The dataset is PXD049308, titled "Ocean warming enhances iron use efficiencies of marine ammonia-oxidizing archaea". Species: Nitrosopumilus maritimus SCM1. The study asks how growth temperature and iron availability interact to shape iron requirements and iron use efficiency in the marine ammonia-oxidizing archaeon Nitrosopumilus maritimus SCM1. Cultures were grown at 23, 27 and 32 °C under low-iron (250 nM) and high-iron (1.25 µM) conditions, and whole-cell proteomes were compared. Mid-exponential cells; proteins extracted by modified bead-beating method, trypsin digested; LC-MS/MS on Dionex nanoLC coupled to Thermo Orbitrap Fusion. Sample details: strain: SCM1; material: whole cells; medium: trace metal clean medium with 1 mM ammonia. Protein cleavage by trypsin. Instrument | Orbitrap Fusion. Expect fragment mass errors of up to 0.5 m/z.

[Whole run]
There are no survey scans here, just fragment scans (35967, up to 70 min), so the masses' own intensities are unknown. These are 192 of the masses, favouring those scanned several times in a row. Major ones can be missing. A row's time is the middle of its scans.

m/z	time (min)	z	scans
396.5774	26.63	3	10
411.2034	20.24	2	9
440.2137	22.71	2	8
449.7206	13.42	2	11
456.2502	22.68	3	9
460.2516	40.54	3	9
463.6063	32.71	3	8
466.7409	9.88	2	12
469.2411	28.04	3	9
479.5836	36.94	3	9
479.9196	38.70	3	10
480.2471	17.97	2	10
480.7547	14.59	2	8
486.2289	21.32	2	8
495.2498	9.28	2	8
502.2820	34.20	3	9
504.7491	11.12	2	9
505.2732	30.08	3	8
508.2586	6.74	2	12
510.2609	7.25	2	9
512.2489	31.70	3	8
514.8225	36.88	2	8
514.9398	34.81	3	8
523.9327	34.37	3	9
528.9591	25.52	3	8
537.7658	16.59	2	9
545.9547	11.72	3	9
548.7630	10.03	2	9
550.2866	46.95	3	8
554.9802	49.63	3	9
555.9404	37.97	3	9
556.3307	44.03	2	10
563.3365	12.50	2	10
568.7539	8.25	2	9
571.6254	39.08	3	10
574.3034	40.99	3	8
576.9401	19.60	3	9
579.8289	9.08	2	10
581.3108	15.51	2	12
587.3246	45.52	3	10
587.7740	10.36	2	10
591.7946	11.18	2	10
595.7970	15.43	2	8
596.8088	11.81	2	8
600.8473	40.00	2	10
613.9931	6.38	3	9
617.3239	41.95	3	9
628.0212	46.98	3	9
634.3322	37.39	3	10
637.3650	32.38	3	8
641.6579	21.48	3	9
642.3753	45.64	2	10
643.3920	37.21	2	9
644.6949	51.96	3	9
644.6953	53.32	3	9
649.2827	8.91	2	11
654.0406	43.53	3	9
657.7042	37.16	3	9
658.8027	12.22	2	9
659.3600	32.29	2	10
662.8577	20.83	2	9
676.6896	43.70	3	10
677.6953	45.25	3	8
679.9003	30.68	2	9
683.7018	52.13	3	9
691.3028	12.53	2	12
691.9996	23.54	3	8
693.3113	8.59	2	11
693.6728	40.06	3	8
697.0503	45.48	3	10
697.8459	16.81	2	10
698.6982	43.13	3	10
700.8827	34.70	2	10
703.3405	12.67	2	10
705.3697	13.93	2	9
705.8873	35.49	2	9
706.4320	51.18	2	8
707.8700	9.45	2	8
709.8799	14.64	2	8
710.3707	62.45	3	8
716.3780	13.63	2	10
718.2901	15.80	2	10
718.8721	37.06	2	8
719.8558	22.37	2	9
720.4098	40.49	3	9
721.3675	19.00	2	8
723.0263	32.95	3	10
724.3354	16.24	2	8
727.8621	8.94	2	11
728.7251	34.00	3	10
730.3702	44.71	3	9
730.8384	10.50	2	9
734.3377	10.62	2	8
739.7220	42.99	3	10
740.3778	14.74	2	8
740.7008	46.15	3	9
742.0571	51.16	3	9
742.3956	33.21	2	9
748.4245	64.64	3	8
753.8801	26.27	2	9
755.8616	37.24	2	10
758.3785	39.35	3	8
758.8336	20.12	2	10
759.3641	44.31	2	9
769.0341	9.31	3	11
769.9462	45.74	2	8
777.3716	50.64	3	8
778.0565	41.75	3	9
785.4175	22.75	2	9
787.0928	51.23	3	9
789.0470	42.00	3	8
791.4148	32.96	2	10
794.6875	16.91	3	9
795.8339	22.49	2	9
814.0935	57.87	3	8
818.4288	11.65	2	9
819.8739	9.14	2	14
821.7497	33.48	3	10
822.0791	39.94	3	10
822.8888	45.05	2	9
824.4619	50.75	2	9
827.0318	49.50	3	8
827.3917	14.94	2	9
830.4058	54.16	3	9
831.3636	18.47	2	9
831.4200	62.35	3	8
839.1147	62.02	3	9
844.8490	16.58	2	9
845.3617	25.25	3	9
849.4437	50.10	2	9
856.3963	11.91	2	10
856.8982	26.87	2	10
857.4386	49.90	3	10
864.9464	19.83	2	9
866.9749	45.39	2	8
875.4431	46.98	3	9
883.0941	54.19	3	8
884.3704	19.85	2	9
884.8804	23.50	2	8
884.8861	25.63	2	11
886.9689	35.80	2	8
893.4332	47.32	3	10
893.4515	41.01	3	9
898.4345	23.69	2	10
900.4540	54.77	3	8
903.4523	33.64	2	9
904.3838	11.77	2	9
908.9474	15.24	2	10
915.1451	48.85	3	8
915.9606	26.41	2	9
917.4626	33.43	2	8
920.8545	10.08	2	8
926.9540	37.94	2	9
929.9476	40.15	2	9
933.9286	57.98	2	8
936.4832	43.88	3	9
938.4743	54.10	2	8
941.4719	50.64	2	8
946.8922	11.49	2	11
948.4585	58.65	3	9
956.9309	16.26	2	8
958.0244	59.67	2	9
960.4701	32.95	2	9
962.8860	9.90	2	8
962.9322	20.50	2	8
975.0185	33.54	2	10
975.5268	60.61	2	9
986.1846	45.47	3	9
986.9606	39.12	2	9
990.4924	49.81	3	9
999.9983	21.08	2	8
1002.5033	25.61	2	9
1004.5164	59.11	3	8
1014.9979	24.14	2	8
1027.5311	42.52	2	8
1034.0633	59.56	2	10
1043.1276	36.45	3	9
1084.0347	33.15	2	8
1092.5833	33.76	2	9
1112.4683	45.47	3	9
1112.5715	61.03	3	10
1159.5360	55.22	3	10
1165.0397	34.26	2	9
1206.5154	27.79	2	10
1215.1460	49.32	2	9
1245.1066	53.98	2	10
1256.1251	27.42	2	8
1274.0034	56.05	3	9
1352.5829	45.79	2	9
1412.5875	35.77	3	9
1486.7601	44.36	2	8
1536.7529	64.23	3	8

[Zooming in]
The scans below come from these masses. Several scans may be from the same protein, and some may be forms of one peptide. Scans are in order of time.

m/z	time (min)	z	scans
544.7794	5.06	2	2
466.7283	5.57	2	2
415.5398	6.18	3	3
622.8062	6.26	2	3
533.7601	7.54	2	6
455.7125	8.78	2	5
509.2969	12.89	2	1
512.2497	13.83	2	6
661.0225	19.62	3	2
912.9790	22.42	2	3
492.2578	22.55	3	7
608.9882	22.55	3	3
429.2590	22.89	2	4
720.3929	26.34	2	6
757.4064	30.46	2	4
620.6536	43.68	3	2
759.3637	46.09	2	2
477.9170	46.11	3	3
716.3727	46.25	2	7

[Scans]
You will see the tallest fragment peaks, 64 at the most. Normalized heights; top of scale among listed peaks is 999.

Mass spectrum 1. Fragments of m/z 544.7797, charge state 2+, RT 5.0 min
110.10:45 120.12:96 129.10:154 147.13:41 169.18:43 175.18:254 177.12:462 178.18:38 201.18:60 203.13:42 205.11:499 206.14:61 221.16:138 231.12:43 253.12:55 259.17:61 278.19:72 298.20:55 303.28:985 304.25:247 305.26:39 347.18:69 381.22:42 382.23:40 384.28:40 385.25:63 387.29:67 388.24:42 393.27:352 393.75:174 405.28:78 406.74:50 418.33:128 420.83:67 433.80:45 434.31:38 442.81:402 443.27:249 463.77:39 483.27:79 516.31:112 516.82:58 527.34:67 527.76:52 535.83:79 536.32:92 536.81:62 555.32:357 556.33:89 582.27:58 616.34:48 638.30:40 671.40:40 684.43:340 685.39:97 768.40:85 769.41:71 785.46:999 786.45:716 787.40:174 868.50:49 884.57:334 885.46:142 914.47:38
Leading candidate: GFVTEHDKR (prob. 99%)
Labelled peaks:
m/z 175.18: y1
m/z 303.28: y2
m/z 418.33: y3
m/z 555.32: y4
m/z 278.19: y4^2
m/z 684.43: y5
m/z 785.46: y6
m/z 393.27: y6^2
m/z 884.57: y7
m/z 442.81: y7^2
m/z 205.11: b2
m/z 304.25: b3
m/z 405.28: b4
m/z 671.40: b6
m/z 914.47: b8
m/z 387.29: b4-18
m/z 177.12: a2
m/z 516.31: b5-18 or y8^2
m/z 768.40: b7-18 or y6-17
m/z 535.83: parent-18^2
m/z 110.10: imm. H
m/z 120.12: imm. F
m/z 556.33: y4 isotope
m/z 685.39: y5 isotope
m/z 885.46: y7 isotope

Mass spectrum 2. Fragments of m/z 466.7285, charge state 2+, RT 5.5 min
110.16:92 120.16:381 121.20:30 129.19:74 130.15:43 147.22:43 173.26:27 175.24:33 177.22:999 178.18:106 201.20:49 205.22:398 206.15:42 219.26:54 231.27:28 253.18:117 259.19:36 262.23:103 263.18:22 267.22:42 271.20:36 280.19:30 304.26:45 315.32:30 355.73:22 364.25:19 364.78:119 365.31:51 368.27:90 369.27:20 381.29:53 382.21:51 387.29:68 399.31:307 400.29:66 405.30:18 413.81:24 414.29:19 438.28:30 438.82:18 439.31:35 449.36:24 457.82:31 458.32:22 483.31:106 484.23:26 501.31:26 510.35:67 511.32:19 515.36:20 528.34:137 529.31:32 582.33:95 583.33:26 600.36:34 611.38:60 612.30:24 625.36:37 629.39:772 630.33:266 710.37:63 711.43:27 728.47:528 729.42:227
Compared with scan 1, the neutral mass is about 156.10 Da lighter. Shared peaks include scan 1's b2, b3 and b4. Moved by the same mass: scan 1's y2 to 147.22 (y1 here), y3 to 262.23 (y2 here), y4 to 399.31 (y3 here), y5 to 528.34 (y4 here), y6 to 629.39 (y5 here).
Leading candidate: GFVTEHDK (prob. 99%)
Labelled peaks:
m/z 147.22: y1
m/z 262.23: y2
m/z 399.31: y3
m/z 528.34: y4
m/z 629.39: y5
m/z 728.47: y6
m/z 364.78: y6^2
m/z 205.22: b2
m/z 304.26: b3
m/z 405.30: b4
m/z 129.19: y1-18
m/z 381.29: y3-18
m/z 510.35: y4-18
m/z 611.38: y5-18
m/z 710.37: y6-18
m/z 387.29: b4-18
m/z 177.22: a2
m/z 110.16: imm. H
m/z 120.16: imm. F
m/z 400.29: y3 isotope
m/z 529.31: y4 isotope
m/z 630.33: y5 isotope
m/z 729.42: y6 isotope

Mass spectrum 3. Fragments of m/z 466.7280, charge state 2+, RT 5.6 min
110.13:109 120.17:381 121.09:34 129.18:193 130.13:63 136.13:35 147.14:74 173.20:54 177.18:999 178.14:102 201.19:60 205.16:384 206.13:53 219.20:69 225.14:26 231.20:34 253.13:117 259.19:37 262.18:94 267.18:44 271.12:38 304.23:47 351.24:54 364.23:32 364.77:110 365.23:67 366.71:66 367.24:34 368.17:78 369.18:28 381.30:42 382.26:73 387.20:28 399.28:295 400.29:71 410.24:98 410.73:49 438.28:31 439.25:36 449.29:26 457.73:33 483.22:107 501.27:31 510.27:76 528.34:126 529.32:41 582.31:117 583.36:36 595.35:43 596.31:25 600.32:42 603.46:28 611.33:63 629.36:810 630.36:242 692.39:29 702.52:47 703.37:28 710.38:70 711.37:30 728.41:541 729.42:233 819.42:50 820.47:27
The same precursor as scan 2 and at about the same time. The peaks in common include that scan's b3, y1, y2, y3, y4, y5, y6 and y6^2.
Leading candidate: GFVTEHDK (prob. 99%)
Labelled peaks:
m/z 147.14: y1
m/z 262.18: y2
m/z 399.28: y3
m/z 528.34: y4
m/z 629.36: y5
m/z 728.41: y6
m/z 364.77: y6^2
m/z 438.28: y7^2
m/z 205.16: b2
m/z 304.23: b3
m/z 129.18: y1-18
m/z 381.30: y3-18
m/z 382.26: y3-17
m/z 510.27: y4-18
m/z 611.33: y5-18
m/z 710.38: y6-18
m/z 387.20: b4-18
m/z 177.18: a2
m/z 110.13: imm. H
m/z 120.17: imm. F
m/z 400.29: y3 isotope
m/z 529.32: y4 isotope
m/z 630.36: y5 isotope
m/z 729.42: y6 isotope

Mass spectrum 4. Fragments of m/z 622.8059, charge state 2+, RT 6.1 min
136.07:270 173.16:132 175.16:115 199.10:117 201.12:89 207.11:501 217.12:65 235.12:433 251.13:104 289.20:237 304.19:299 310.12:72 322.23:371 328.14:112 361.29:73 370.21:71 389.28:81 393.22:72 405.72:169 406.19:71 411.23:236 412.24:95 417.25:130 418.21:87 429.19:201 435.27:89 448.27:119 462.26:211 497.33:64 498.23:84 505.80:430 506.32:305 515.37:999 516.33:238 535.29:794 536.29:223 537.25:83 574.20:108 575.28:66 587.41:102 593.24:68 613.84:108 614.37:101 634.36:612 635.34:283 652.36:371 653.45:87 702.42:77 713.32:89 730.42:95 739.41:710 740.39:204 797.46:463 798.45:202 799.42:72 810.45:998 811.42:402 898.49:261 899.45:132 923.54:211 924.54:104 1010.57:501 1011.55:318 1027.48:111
Leading candidate: AYSIASHPENR (prob. 99%)
Labelled peaks:
m/z 175.16: y1
m/z 289.20: y2
m/z 515.37: y4
m/z 652.36: y5
m/z 739.41: y6
m/z 370.21: y6^2
m/z 810.45: y7
m/z 405.72: y7^2
m/z 923.54: y8
m/z 462.26: y8^2
m/z 1010.57: y9
m/z 505.80: y9^2
m/z 587.41: y10^2
m/z 235.12: b2
m/z 322.23: b3
m/z 435.27: b4
m/z 506.32: b5
m/z 593.24: b6
m/z 730.42: b7
m/z 497.33: y4-18
m/z 361.29: y6-18^2
m/z 217.12: b2-18
m/z 304.19: b3-18
m/z 417.25: b4-18
m/z 207.11: a2
m/z 702.42: a7
m/z 613.84: parent-18^2
m/z 136.07: imm. Y
m/z 516.33: y4 isotope
m/z 653.45: y5 isotope
m/z 740.39: y6 isotope
m/z 811.42: y7 isotope
m/z 924.54: y8 isotope
m/z 1011.55: y9 isotope

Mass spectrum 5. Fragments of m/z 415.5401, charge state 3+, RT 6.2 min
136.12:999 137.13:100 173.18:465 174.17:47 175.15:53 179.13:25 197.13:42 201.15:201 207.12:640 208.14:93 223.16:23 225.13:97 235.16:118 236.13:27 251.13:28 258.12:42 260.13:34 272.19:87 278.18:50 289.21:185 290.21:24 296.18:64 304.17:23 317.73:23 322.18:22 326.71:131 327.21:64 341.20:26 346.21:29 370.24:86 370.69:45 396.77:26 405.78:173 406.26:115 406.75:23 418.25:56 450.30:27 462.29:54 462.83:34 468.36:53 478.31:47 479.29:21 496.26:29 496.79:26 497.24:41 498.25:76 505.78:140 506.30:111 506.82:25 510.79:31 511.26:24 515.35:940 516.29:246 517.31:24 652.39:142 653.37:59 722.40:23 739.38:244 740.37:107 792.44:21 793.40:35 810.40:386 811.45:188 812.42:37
The same neutral mass as scan 4, in a different charge state and at about the same time. The peaks in common include that scan's y4, y5, y6, y6^2, y7, y7^2, y8^2 and y9^2.
Leading candidate: AYSIASHPENR (prob. 99%)
Labelled peaks:
m/z 175.15: y1
m/z 289.21: y2
m/z 418.25: y3
m/z 515.35: y4
m/z 652.39: y5
m/z 326.71: y5^2
m/z 739.38: y6
m/z 370.24: y6^2
m/z 810.40: y7
m/z 405.78: y7^2
m/z 462.29: y8^2
m/z 505.78: y9^2
m/z 235.16: b2
m/z 322.18: b3
m/z 506.30: b5
m/z 272.19: y2-17
m/z 498.25: y4-17
m/z 792.44: y7-18
m/z 304.17: b3-18
m/z 207.12: a2
m/z 136.12: imm. Y
m/z 516.29: y4 isotope
m/z 653.37: y5 isotope
m/z 740.37: y6 isotope
m/z 811.45: y7 isotope

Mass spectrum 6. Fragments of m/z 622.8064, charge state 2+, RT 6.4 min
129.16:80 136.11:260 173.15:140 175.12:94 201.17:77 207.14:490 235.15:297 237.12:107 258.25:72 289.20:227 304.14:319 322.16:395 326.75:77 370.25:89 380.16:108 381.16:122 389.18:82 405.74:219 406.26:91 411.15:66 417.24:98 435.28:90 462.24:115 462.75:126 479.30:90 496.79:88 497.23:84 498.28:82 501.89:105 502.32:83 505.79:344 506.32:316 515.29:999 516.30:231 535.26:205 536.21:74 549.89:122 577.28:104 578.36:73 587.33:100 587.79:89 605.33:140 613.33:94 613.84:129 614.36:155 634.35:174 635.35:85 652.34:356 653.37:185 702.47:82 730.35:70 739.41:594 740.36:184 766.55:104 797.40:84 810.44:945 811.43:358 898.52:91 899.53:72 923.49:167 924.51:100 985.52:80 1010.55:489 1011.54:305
The same neutral mass as scan 5, at another charge and at about the same time. Recurring here: that scan's y5, y5^2, y6, y6^2, y7, y7^2, y8^2 and y9^2.
Leading candidate: AYSIASHPENR (prob. 99%)
Labelled peaks:
m/z 175.12: y1
m/z 289.20: y2
m/z 515.29: y4
m/z 652.34: y5
m/z 326.75: y5^2
m/z 739.41: y6
m/z 370.25: y6^2
m/z 810.44: y7
m/z 405.74: y7^2
m/z 923.49: y8
m/z 462.24: y8^2
m/z 1010.55: y9
m/z 505.79: y9^2
m/z 587.33: y10^2
m/z 235.15: b2
m/z 322.16: b3
m/z 435.28: b4
m/z 506.32: b5
m/z 730.35: b7
m/z 634.35: y5-18
m/z 304.14: b3-18
m/z 417.24: b4-18
m/z 207.14: a2
m/z 613.84: parent-18^2
m/z 136.11: imm. Y
m/z 516.30: y4 isotope
m/z 653.37: y5 isotope
m/z 740.36: y6 isotope
m/z 811.43: y7 isotope
m/z 924.51: y8 isotope
m/z 1011.54: y9 isotope

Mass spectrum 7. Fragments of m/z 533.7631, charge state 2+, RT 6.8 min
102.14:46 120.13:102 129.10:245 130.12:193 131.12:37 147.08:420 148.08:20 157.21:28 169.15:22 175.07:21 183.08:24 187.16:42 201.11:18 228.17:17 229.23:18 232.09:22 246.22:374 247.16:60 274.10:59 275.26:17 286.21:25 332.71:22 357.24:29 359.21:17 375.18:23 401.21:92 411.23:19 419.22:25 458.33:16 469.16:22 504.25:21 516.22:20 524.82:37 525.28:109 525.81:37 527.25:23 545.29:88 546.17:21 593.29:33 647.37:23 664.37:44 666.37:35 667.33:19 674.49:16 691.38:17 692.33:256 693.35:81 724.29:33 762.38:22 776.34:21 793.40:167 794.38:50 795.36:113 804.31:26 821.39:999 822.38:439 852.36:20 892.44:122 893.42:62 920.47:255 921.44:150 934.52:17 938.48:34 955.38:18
Leading candidate: REDGSFEVK (prob. 99%)
Labelled peaks:
m/z 147.08: y1
m/z 246.22: y2
m/z 375.18: y3
m/z 666.37: y6
m/z 286.21: b2
m/z 401.21: b3
m/z 458.33: b4
m/z 545.29: b5
m/z 692.33: b6
m/z 821.39: b7
m/z 920.47: b8
m/z 228.17: y2-18
m/z 357.24: y3-18
m/z 504.25: y4-18
m/z 527.25: b5-18
m/z 804.31: b7-17
m/z 664.37: a6
m/z 793.40: a7
m/z 129.10: a1 or y1-18
m/z 892.44: y8-18 or a8
m/z 524.82: parent-18^2
m/z 120.13: imm. F
m/z 546.17: b5 isotope
m/z 667.33: y6 isotope
m/z 693.35: b6 isotope
m/z 822.38: b7 isotope
m/z 921.44: b8 isotope

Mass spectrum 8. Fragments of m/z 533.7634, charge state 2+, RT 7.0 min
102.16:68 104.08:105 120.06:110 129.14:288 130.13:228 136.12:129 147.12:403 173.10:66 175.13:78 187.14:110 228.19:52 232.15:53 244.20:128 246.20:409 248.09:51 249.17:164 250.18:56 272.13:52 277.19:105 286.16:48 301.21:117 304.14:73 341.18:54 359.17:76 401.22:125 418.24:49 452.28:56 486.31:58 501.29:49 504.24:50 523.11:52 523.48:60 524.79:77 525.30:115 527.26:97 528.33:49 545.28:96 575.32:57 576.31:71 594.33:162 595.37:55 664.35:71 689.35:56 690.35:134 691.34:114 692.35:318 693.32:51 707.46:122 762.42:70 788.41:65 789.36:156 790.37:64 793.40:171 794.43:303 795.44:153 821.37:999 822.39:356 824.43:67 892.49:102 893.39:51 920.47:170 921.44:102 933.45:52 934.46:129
Same precursor as scan 7 and at about the same time. Recurring here: scan 7's b2, b3, b5, b6, b7, b8, y1 and y2.
Leading candidate: REDGSFEVK (prob. 99%)
Labelled peaks:
m/z 147.12: y1
m/z 246.20: y2
m/z 286.16: b2
m/z 401.22: b3
m/z 545.28: b5
m/z 692.35: b6
m/z 821.37: b7
m/z 920.47: b8
m/z 228.19: y2-18
m/z 504.24: y4-18
m/z 527.26: b5-18
m/z 664.35: a6
m/z 793.40: a7
m/z 129.14: a1 or y1-18
m/z 892.49: y8-18 or a8
m/z 524.79: parent-18^2
m/z 120.06: imm. F
m/z 693.32: b6 isotope
m/z 822.39: b7 isotope
m/z 921.44: b8 isotope

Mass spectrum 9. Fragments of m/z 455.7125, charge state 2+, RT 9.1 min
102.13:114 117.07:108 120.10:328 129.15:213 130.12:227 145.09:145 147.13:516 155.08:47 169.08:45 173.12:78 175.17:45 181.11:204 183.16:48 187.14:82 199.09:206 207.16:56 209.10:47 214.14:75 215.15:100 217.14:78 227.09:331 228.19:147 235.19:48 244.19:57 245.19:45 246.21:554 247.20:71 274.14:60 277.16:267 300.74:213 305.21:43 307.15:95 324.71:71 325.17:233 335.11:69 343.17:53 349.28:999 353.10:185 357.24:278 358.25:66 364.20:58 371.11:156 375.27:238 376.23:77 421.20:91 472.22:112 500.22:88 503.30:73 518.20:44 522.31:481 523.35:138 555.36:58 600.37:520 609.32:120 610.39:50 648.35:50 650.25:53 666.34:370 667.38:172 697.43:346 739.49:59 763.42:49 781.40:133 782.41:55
Relative to scan 7, this peptide measures about 156.10 Da lighter. Recurring here: that scan's y1, y2, y3 and y6.
Leading candidate: EDGSFEVK (prob. 99%)
Labelled peaks:
m/z 147.13: y1
m/z 246.21: y2
m/z 375.27: y3
m/z 522.31: y4
m/z 609.32: y5
m/z 305.21: y5^2
m/z 666.34: y6
m/z 781.40: y7
m/z 129.15: y1-18
m/z 130.12: y1-17
m/z 357.24: y3-18
m/z 648.35: y6-18
m/z 763.42: y7-18
m/z 227.09: b2-18
m/z 371.11: b4-18
m/z 518.20: b5-18
m/z 102.13: a1
m/z 217.14: a2
m/z 274.14: a3
m/z 120.10: imm. F
m/z 376.23: y3 isotope
m/z 523.35: y4 isotope
m/z 610.39: y5 isotope
m/z 667.38: y6 isotope
m/z 782.41: y7 isotope

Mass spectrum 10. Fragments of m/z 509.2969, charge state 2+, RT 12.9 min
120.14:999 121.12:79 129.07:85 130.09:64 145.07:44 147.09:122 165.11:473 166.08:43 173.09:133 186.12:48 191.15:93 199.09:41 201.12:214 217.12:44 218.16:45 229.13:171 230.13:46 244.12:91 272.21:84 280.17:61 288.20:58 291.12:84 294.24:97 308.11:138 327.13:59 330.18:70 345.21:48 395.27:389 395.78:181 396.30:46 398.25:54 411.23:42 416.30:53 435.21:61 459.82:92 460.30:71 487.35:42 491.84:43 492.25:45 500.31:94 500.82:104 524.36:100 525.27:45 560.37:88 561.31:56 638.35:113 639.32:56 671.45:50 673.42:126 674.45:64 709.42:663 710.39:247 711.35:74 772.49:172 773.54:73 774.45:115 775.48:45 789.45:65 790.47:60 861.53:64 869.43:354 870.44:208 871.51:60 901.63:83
Leading candidate: VETFLRPR (prob. 99%)
Labelled peaks:
m/z 272.21: y2
m/z 789.45: y6
m/z 395.27: y6^2
m/z 459.82: y7^2
m/z 229.13: b2
m/z 330.18: b3
m/z 411.23: y3-17
m/z 524.36: y4-17
m/z 671.45: y5-17
m/z 772.49: y6-17
m/z 201.12: a2
m/z 500.31: parent-18^2
m/z 120.14: imm. F
m/z 525.27: y4-17 isotope
m/z 773.54: y6-17 isotope

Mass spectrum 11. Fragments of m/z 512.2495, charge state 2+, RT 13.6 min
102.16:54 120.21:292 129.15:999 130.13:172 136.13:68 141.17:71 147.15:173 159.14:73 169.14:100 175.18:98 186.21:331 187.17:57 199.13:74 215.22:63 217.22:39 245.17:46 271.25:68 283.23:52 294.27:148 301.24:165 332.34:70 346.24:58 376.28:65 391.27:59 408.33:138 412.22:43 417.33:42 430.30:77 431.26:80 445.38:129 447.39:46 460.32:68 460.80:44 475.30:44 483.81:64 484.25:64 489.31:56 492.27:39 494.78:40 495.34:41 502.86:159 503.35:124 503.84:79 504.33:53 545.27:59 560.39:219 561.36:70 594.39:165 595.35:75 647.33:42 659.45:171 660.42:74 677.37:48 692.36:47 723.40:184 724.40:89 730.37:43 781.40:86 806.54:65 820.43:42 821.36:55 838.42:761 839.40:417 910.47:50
Leading candidate: GKDEWNFK (prob. 99%)
Labelled peaks:
m/z 147.15: y1
m/z 294.27: y2
m/z 408.33: y3
m/z 594.39: y4
m/z 723.40: y5
m/z 838.42: y6
m/z 483.81: y7^2
m/z 186.21: b2
m/z 301.24: b3
m/z 430.30: b4
m/z 730.37: b6
m/z 129.15: y1-18
m/z 391.27: y3-17
m/z 820.43: y6-18
m/z 821.36: y6-17
m/z 169.14: b2-17
m/z 283.23: b3-18
m/z 412.22: b4-18
m/z 503.35: parent-18^2
m/z 120.21: imm. F
m/z 159.14: imm. W
m/z 595.35: y4 isotope
m/z 724.40: y5 isotope
m/z 839.40: y6 isotope

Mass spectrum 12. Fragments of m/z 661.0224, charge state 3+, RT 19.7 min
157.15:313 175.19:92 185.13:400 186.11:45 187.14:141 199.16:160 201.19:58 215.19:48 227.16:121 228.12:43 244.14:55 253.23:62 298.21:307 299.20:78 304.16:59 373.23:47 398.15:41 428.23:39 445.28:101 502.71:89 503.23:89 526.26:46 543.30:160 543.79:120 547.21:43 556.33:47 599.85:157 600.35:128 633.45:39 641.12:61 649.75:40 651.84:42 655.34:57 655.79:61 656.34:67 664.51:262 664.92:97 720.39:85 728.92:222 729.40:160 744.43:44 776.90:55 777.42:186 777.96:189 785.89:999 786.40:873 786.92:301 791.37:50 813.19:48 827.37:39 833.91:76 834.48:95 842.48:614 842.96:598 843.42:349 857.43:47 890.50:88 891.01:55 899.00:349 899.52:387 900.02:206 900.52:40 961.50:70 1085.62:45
Leading candidate: ALLINEELPNGEKDNRR (prob. 99%)
Labelled peaks:
m/z 175.19: y1
m/z 445.28: y3
m/z 1085.62: y9
m/z 664.51: y11^2
m/z 728.92: y12^2
m/z 785.89: y13^2
m/z 842.48: y14^2
m/z 899.00: y15^2
m/z 185.13: b2
m/z 298.21: b3
m/z 428.23: y3-17
m/z 857.43: y7-17
m/z 157.15: a2 or y1-18
m/z 543.30: y9^2 or y4-17
m/z 599.85: y10^2 or y15^3

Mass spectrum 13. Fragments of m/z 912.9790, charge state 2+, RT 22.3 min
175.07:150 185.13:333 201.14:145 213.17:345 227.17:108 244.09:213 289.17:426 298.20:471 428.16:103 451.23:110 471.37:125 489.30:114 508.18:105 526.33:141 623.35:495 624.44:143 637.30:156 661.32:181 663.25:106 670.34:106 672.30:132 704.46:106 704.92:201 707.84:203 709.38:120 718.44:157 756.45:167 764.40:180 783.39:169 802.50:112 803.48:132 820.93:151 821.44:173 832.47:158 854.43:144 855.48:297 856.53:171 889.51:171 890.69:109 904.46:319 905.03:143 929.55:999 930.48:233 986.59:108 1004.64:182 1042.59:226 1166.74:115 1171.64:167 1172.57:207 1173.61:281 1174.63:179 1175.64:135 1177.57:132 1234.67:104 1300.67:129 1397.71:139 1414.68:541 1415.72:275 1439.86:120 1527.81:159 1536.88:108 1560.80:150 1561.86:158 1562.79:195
Compared with scan 12, the neutral mass is about 156.10 Da lighter. Shared peaks include that scan's b2, b3 and y1. Moved by the same mass, divided by the ion's charge: that scan's y3 to 289.17 (y2 here), y9 to 929.55 (y8 here), y13^2 to 707.84 (y12^2 here), y14^2 to 764.40 (y13^2 here), y15^2 to 820.93 (y14^2 here).
Leading candidate: ALLINEELPNGEKDNR (prob. 99%)
Labelled peaks:
m/z 175.07: y1
m/z 289.17: y2
m/z 661.32: y5
m/z 718.44: y6
m/z 832.47: y7
m/z 929.55: y8
m/z 1042.59: y9
m/z 1171.64: y10
m/z 1300.67: y11
m/z 1414.68: y12
m/z 707.84: y12^2
m/z 1527.81: y13
m/z 764.40: y13^2
m/z 820.93: y14^2
m/z 185.13: b2
m/z 298.20: b3
m/z 783.39: b7
m/z 1536.88: b14
m/z 637.30: b6-17
m/z 904.46: parent-18^2
m/z 930.48: y8 isotope
m/z 1415.72: y12 isotope

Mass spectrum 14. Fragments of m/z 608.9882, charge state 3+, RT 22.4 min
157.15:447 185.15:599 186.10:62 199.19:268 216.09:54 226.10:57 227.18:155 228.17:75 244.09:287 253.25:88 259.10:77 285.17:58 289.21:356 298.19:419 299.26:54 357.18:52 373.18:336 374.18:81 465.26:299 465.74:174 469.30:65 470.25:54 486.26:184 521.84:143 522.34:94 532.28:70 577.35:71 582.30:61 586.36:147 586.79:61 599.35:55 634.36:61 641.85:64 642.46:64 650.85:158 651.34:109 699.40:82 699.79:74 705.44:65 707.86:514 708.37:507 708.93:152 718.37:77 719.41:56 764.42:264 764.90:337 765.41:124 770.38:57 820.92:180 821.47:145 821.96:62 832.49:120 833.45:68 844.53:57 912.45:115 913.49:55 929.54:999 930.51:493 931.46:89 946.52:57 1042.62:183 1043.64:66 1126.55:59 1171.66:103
Same neutral mass as scan 13, at another charge and at about the same time. Recurring here: that scan's y6, y7, y8, y9, y10, y12^2, y13^2 and y14^2.
Leading candidate: ALLINEELPNGEKDNR (prob. 99%)
Labelled peaks:
m/z 289.21: y2
m/z 532.28: y4
m/z 718.37: y6
m/z 832.49: y7
m/z 929.54: y8
m/z 465.26: y8^2
m/z 1042.62: y9
m/z 521.84: y9^2
m/z 1171.66: y10
m/z 586.36: y10^2
m/z 650.85: y11^2
m/z 707.86: y12^2
m/z 764.42: y13^2
m/z 820.92: y14^2
m/z 185.15: b2
m/z 298.19: b3
m/z 912.45: y8-17
m/z 577.35: y10-18^2
m/z 641.85: y11-18^2
m/z 157.15: a2 or y1-18
m/z 833.45: y7 isotope
m/z 913.49: y8-17 isotope
m/z 930.51: y8 isotope
m/z 1043.64: y9 isotope

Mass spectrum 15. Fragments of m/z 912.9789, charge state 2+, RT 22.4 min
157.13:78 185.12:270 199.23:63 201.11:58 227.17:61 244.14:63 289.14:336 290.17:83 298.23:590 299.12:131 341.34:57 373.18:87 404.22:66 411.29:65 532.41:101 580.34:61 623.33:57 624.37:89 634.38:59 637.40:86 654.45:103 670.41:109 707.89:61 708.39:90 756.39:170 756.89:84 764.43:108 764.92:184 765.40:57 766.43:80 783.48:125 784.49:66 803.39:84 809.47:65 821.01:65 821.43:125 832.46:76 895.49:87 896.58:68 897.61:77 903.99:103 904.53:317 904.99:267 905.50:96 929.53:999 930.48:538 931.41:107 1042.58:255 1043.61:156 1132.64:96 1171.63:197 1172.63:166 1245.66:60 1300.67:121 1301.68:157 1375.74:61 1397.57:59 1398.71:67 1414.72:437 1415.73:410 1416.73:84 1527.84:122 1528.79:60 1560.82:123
The same precursor as scan 13 and at about the same time. Recurring here: scan 13's y9, y10, y11, y12, y12^2, y13, y13^2 and y14^2.
Leading candidate: ALLINEELPNGEKDNR (prob. 99%)
Labelled peaks:
m/z 289.14: y2
m/z 404.22: y3
m/z 532.41: y4
m/z 832.46: y7
m/z 929.53: y8
m/z 1042.58: y9
m/z 1171.63: y10
m/z 1300.67: y11
m/z 1414.72: y12
m/z 707.89: y12^2
m/z 1527.84: y13
m/z 764.43: y13^2
m/z 821.01: y14^2
m/z 185.12: b2
m/z 298.23: b3
m/z 411.29: b4
m/z 654.45: b6
m/z 783.48: b7
m/z 896.58: b8
m/z 637.40: b6-17
m/z 766.43: b7-17
m/z 903.99: parent-18^2
m/z 784.49: b7 isotope
m/z 930.48: y8 isotope
m/z 1043.61: y9 isotope
m/z 1172.63: y10 isotope
m/z 1415.73: y12 isotope
m/z 1528.79: y13 isotope

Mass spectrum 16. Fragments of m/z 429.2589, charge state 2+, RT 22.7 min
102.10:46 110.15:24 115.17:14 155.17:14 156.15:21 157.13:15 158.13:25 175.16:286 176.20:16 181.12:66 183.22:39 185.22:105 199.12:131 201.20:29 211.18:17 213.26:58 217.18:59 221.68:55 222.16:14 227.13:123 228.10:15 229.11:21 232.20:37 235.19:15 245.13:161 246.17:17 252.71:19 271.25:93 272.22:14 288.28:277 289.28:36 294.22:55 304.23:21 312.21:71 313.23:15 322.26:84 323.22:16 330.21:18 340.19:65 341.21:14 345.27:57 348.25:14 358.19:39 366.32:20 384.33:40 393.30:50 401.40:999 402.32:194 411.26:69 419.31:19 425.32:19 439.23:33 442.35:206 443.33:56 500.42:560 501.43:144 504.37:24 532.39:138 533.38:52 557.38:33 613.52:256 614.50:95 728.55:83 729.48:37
Leading candidate: EDLVIIR (prob. 99%)
Labelled peaks:
m/z 175.16: y1
m/z 288.28: y2
m/z 401.40: y3
m/z 500.42: y4
m/z 613.52: y5
m/z 728.55: y6
m/z 245.13: b2
m/z 358.19: b3
m/z 158.13: y1-17
m/z 271.25: y2-17
m/z 384.33: y3-17
m/z 227.13: b2-18
m/z 340.19: b3-18
m/z 439.23: b4-18
m/z 102.10: a1
m/z 217.18: a2
m/z 402.32: y3 isotope
m/z 501.43: y4 isotope
m/z 614.50: y5 isotope
m/z 729.48: y6 isotope

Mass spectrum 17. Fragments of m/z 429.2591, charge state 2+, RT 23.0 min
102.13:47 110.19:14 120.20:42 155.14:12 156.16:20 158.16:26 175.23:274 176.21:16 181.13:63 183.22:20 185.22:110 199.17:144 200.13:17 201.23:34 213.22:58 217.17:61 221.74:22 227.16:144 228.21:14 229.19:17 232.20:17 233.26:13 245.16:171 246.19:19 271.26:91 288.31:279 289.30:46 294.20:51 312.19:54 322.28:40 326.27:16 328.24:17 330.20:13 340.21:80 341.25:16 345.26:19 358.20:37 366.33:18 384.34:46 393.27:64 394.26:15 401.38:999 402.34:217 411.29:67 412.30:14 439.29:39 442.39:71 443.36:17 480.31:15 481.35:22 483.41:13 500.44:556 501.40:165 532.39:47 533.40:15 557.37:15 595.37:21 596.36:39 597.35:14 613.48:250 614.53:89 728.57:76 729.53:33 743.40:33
The same precursor as scan 16 and at about the same time. Recurring here: that scan's b2, b3, y1, y2, y3, y4, y5 and y6.
Leading candidate: EDLVIIR (prob. 99%)
Labelled peaks:
m/z 175.23: y1
m/z 288.31: y2
m/z 401.38: y3
m/z 500.44: y4
m/z 613.48: y5
m/z 728.57: y6
m/z 245.16: b2
m/z 358.20: b3
m/z 158.16: y1-17
m/z 271.26: y2-17
m/z 384.34: y3-17
m/z 227.16: b2-18
m/z 340.21: b3-18
m/z 439.29: b4-18
m/z 102.13: a1
m/z 217.17: a2
m/z 402.34: y3 isotope
m/z 501.40: y4 isotope
m/z 614.53: y5 isotope
m/z 729.53: y6 isotope

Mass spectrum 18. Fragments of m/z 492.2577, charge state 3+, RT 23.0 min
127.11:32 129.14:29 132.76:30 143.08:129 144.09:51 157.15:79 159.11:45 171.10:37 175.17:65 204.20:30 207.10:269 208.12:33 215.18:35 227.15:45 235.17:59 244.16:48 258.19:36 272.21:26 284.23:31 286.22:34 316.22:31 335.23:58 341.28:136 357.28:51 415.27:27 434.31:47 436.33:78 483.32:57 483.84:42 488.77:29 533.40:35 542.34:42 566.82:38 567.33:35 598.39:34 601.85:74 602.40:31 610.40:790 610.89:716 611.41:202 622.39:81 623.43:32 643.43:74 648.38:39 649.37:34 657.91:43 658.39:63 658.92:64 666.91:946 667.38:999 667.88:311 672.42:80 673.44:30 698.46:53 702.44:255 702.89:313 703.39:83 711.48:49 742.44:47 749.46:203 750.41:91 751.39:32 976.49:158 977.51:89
Leading candidate: AAISRPQEWFNR (prob. 99%)
Labelled peaks:
m/z 175.17: y1
m/z 436.33: y3
m/z 622.39: y4
m/z 976.49: y7
m/z 488.77: y7^2
m/z 566.82: y8^2
m/z 610.40: y9^2
m/z 666.91: y10^2
m/z 702.44: y11^2
m/z 143.08: b2
m/z 157.15: y1-18
m/z 272.21: y2-17
m/z 159.11: imm. W
m/z 623.43: y4 isotope
m/z 977.51: y7 isotope

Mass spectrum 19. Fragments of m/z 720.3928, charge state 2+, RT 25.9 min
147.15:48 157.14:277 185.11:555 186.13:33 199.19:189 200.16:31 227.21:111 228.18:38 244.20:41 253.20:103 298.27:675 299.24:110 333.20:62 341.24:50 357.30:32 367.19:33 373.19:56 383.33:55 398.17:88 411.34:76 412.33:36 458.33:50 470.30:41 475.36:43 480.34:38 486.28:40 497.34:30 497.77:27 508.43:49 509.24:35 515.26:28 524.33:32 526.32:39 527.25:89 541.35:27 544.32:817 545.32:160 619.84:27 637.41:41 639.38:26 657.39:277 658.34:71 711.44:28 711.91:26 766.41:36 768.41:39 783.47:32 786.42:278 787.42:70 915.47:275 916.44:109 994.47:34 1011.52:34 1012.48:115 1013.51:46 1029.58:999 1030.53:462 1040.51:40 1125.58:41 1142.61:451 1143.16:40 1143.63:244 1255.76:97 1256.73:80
Relative to scan 14, the neutral mass is about 385.17 Da lighter. The peaks in common include that scan's b2 and b3. Shifted by that mass: that scan's y4 to 147.15 (y1 here), y6 to 333.20 (y3 here), y8 to 544.32 (y5 here), y9 to 657.39 (y6 here), y10 to 786.42 (y7 here).
Leading candidate: ALLINEELPNGEK (prob. 99%)
Labelled peaks:
m/z 147.15: y1
m/z 333.20: y3
m/z 544.32: y5
m/z 657.39: y6
m/z 786.42: y7
m/z 915.47: y8
m/z 458.33: y8^2
m/z 1029.58: y9
m/z 515.26: y9^2
m/z 1142.61: y10
m/z 1255.76: y11
m/z 185.11: b2
m/z 298.27: b3
m/z 411.34: b4
m/z 783.47: b7
m/z 526.32: y5-18
m/z 527.25: y5-17
m/z 639.38: y6-18
m/z 768.41: y7-18
m/z 1011.52: y9-18
m/z 1012.48: y9-17
m/z 1125.58: y10-17
m/z 508.43: b5-17
m/z 637.41: b6-17
m/z 766.41: b7-17
m/z 157.14: a2
m/z 383.33: a4
m/z 497.34: a5
m/z 711.44: parent-18^2
m/z 545.32: y5 isotope
m/z 658.34: y6 isotope
m/z 787.42: y7 isotope
m/z 916.44: y8 isotope
m/z 1013.51: y9-17 isotope
m/z 1030.53: y9 isotope
m/z 1256.73: y11 isotope

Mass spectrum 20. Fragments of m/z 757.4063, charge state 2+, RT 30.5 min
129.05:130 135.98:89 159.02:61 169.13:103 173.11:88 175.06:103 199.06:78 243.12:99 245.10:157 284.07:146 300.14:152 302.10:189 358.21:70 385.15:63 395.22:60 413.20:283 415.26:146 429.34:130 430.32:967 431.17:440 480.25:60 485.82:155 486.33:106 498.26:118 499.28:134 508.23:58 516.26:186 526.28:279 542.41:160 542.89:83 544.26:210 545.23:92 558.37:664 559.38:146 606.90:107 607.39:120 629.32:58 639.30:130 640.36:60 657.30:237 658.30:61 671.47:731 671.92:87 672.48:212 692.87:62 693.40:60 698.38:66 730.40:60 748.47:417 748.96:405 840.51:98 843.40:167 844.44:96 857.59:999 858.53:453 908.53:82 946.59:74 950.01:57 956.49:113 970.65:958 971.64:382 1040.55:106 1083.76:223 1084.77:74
Leading candidate: EGDEILWLKPTGR (prob. 99%)
Labelled peaks:
m/z 175.06: y1
m/z 430.32: y4
m/z 558.37: y5
m/z 671.47: y6
m/z 857.59: y7
m/z 429.34: y7^2
m/z 970.65: y8
m/z 485.82: y8^2
m/z 1083.76: y9
m/z 542.41: y9^2
m/z 606.90: y10^2
m/z 692.87: y12^2
m/z 302.10: b3
m/z 544.26: b5
m/z 657.30: b6
m/z 843.40: b7
m/z 956.49: b8
m/z 840.51: y7-17
m/z 169.13: b2-18
m/z 284.07: b3-18
m/z 413.20: b4-18
m/z 526.28: b5-18
m/z 639.30: b6-18
m/z 516.26: a5
m/z 629.32: a6
m/z 748.47: parent-18^2
m/z 545.23: b5 isotope
m/z 559.38: y5 isotope
m/z 658.30: b6 isotope
m/z 844.44: b7 isotope
m/z 858.53: y7 isotope
m/z 971.64: y8 isotope
m/z 1084.77: y9 isotope

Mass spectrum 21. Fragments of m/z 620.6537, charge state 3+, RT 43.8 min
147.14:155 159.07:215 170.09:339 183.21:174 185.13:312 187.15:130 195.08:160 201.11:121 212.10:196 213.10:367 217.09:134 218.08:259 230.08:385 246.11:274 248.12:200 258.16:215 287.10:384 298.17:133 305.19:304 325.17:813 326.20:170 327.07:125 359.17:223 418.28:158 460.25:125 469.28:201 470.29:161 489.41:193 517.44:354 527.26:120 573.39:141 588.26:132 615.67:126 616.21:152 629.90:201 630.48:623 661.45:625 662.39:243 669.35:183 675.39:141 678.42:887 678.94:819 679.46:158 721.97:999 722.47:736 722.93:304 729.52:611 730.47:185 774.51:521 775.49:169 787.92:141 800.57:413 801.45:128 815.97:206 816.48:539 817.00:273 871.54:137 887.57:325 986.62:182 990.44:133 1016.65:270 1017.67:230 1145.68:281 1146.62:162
Leading candidate: DNGMSPLEELIGDKITK (prob. 99%)
Labelled peaks:
m/z 147.14: y1
m/z 248.12: y2
m/z 489.41: y4
m/z 661.45: y6
m/z 774.51: y7
m/z 887.57: y8
m/z 1016.65: y9
m/z 1145.68: y10
m/z 573.39: y10^2
m/z 629.90: y11^2
m/z 678.42: y12^2
m/z 721.97: y13^2
m/z 787.92: y14^2
m/z 815.97: y15^2
m/z 230.08: b2
m/z 287.10: b3
m/z 418.28: b4
m/z 212.10: b2-18
m/z 213.10: b2-17
m/z 662.39: y6 isotope
m/z 775.49: y7 isotope
m/z 1146.62: y10 isotope

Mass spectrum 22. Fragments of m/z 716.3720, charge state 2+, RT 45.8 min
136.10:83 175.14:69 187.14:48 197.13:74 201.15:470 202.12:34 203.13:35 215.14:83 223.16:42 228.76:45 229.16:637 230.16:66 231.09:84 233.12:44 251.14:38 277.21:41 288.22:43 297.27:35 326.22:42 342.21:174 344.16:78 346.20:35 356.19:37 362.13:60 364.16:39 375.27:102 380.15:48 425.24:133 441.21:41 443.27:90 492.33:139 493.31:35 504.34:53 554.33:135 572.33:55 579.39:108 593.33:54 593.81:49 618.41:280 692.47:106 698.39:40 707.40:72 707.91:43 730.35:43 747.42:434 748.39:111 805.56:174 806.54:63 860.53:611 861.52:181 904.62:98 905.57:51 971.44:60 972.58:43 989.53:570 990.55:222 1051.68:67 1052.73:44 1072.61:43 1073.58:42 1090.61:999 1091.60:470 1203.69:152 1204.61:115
Leading candidate: DLLTELENESIR (prob. 99%)
Labelled peaks:
m/z 175.14: y1
m/z 288.22: y2
m/z 375.27: y3
m/z 504.34: y4
m/z 618.41: y5
m/z 747.42: y6
m/z 860.53: y7
m/z 989.53: y8
m/z 1090.61: y9
m/z 1203.69: y10
m/z 229.16: b2
m/z 342.21: b3
m/z 443.27: b4
m/z 572.33: b5
m/z 730.35: y6-17
m/z 971.44: y8-18
m/z 1072.61: y9-18
m/z 425.24: b4-18
m/z 554.33: b5-18
m/z 201.15: a2
m/z 707.40: parent-18^2
m/z 748.39: y6 isotope
m/z 861.52: y7 isotope
m/z 990.55: y8 isotope
m/z 1091.60: y9 isotope
m/z 1204.61: y10 isotope

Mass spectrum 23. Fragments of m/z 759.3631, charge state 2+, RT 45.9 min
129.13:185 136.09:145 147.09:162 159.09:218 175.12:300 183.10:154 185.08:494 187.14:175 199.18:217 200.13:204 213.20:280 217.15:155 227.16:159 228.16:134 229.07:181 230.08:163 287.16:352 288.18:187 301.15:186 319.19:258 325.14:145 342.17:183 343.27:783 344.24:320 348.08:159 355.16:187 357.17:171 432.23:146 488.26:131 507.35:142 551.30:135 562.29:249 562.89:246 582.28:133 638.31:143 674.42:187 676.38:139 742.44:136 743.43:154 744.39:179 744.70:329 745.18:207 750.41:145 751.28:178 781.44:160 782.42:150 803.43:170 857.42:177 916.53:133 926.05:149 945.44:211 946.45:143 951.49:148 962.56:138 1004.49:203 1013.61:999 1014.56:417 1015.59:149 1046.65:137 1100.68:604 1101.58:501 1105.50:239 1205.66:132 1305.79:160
Relative to scan 21, the neutral mass is about 342.23 Da lighter. Recurring here: that scan's b2, b3 and y1. Shifted by that mass, divided by the ion's charge: scan 21's y6 to 319.19 (y3 here), y7 to 432.23 (y4 here), y9 to 674.42 (y6 here), y10 to 803.43 (y7 here), y12^2 to 507.35 (y9^2 here).
Leading candidate: DNGMSPLEELIGDK (prob. 99%)
Labelled peaks:
m/z 147.09: y1
m/z 319.19: y3
m/z 432.23: y4
m/z 674.42: y6
m/z 803.43: y7
m/z 916.53: y8
m/z 1013.61: y9
m/z 507.35: y9^2
m/z 1100.68: y10
m/z 230.08: b2
m/z 287.16: b3
m/z 129.13: y1-18
m/z 301.15: y3-18
m/z 488.26: b5-17
m/z 945.44: a9
m/z 750.41: parent-18^2
m/z 1014.56: y9 isotope
m/z 1101.58: y10 isotope

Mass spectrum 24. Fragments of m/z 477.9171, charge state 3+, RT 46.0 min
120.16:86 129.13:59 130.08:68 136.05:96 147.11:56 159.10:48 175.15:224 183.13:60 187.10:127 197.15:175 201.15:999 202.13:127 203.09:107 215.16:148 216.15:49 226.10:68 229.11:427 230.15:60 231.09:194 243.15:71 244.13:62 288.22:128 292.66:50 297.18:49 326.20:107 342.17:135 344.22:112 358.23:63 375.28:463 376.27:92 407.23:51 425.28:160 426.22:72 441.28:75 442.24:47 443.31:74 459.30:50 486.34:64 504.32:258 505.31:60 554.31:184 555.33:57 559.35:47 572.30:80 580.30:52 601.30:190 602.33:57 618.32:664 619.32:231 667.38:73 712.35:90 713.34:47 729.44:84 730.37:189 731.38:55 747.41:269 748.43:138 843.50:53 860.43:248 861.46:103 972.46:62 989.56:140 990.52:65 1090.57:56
Same neutral mass as scan 22, at another charge and at about the same time. Shared peaks include scan 22's y2, y3, y4, y5, y6, y7, y8 and y9.
Leading candidate: DLLTELENESIR (prob. 99%)
Labelled peaks:
m/z 175.15: y1
m/z 288.22: y2
m/z 375.28: y3
m/z 504.32: y4
m/z 618.32: y5
m/z 747.41: y6
m/z 860.43: y7
m/z 989.56: y8
m/z 1090.57: y9
m/z 229.11: b2
m/z 342.17: b3
m/z 443.31: b4
m/z 572.30: b5
m/z 358.23: y3-17
m/z 601.30: y5-17
m/z 730.37: y6-17
m/z 972.46: y8-17
m/z 425.28: b4-18
m/z 554.31: b5-18
m/z 667.38: b6-18
m/z 201.15: a2
m/z 376.27: y3 isotope
m/z 505.31: y4 isotope
m/z 555.33: b5-18 isotope
m/z 619.32: y5 isotope
m/z 731.38: y6-17 isotope
m/z 748.43: y6 isotope
m/z 861.46: y7 isotope
m/z 990.52: y8 isotope

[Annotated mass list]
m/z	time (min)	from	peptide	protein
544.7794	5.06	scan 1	GFVTEHDKR	ferredoxin--NADP(+) reductase (A9A321)
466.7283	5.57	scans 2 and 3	GFVTEHDK	ferredoxin--NADP(+) reductase (A9A321)
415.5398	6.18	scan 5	AYSIASHPENR	ferredoxin--NADP(+) reductase (A9A321)
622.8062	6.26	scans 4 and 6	AYSIASHPENR	ferredoxin--NADP(+) reductase (A9A321)
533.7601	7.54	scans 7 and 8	REDGSFEVK	ferredoxin--NADP(+) reductase (A9A321)
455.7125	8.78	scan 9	EDGSFEVK	ferredoxin--NADP(+) reductase (A9A321)
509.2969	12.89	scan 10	VETFLRPR	ferredoxin--NADP(+) reductase (A9A321)
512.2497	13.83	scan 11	GKDEWNFK	ferredoxin--NADP(+) reductase (A9A321)
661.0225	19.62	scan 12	ALLINEELPNGEKDNRR	ferredoxin--NADP(+) reductase (A9A321)
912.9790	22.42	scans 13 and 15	ALLINEELPNGEKDNR	ferredoxin--NADP(+) reductase (A9A321)
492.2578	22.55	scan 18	AAISRPQEWFNR	ferredoxin--NADP(+) reductase (A9A321)
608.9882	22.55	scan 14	ALLINEELPNGEKDNR	ferredoxin--NADP(+) reductase (A9A321)
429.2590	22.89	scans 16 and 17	EDLVIIR	ferredoxin--NADP(+) reductase (A9A321)
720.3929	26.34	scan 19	ALLINEELPNGEK	ferredoxin--NADP(+) reductase (A9A321)
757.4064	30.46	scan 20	EGDEILWLKPTGR	ferredoxin--NADP(+) reductase (A9A321)
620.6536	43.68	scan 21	DNGMSPLEELIGDKITK	ferredoxin--NADP(+) reductase (A9A321)
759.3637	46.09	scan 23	DNGMSPLEELIGDK	ferredoxin--NADP(+) reductase (A9A321)
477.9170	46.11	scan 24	DLLTELENESIR	ferredoxin--NADP(+) reductase (A9A321)
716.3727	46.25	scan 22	DLLTELENESIR	ferredoxin--NADP(+) reductase (A9A321)

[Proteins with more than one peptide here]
- Scans 1, 2, 3, 4, 5, 6, 7, 8, 9, 10, 11, 12, 13, 14, 15, 16, 17, 18, 19, 20, 21, 22, 23 and 24: 16 peptides of ferredoxin--NADP(+) reductase (Nmar_0253, A9A321). These scans cover residues 17-23, 57-67, 94-123, 168-179, 181-188, 191-202, 211-235 and 260-276 of its 281 residues.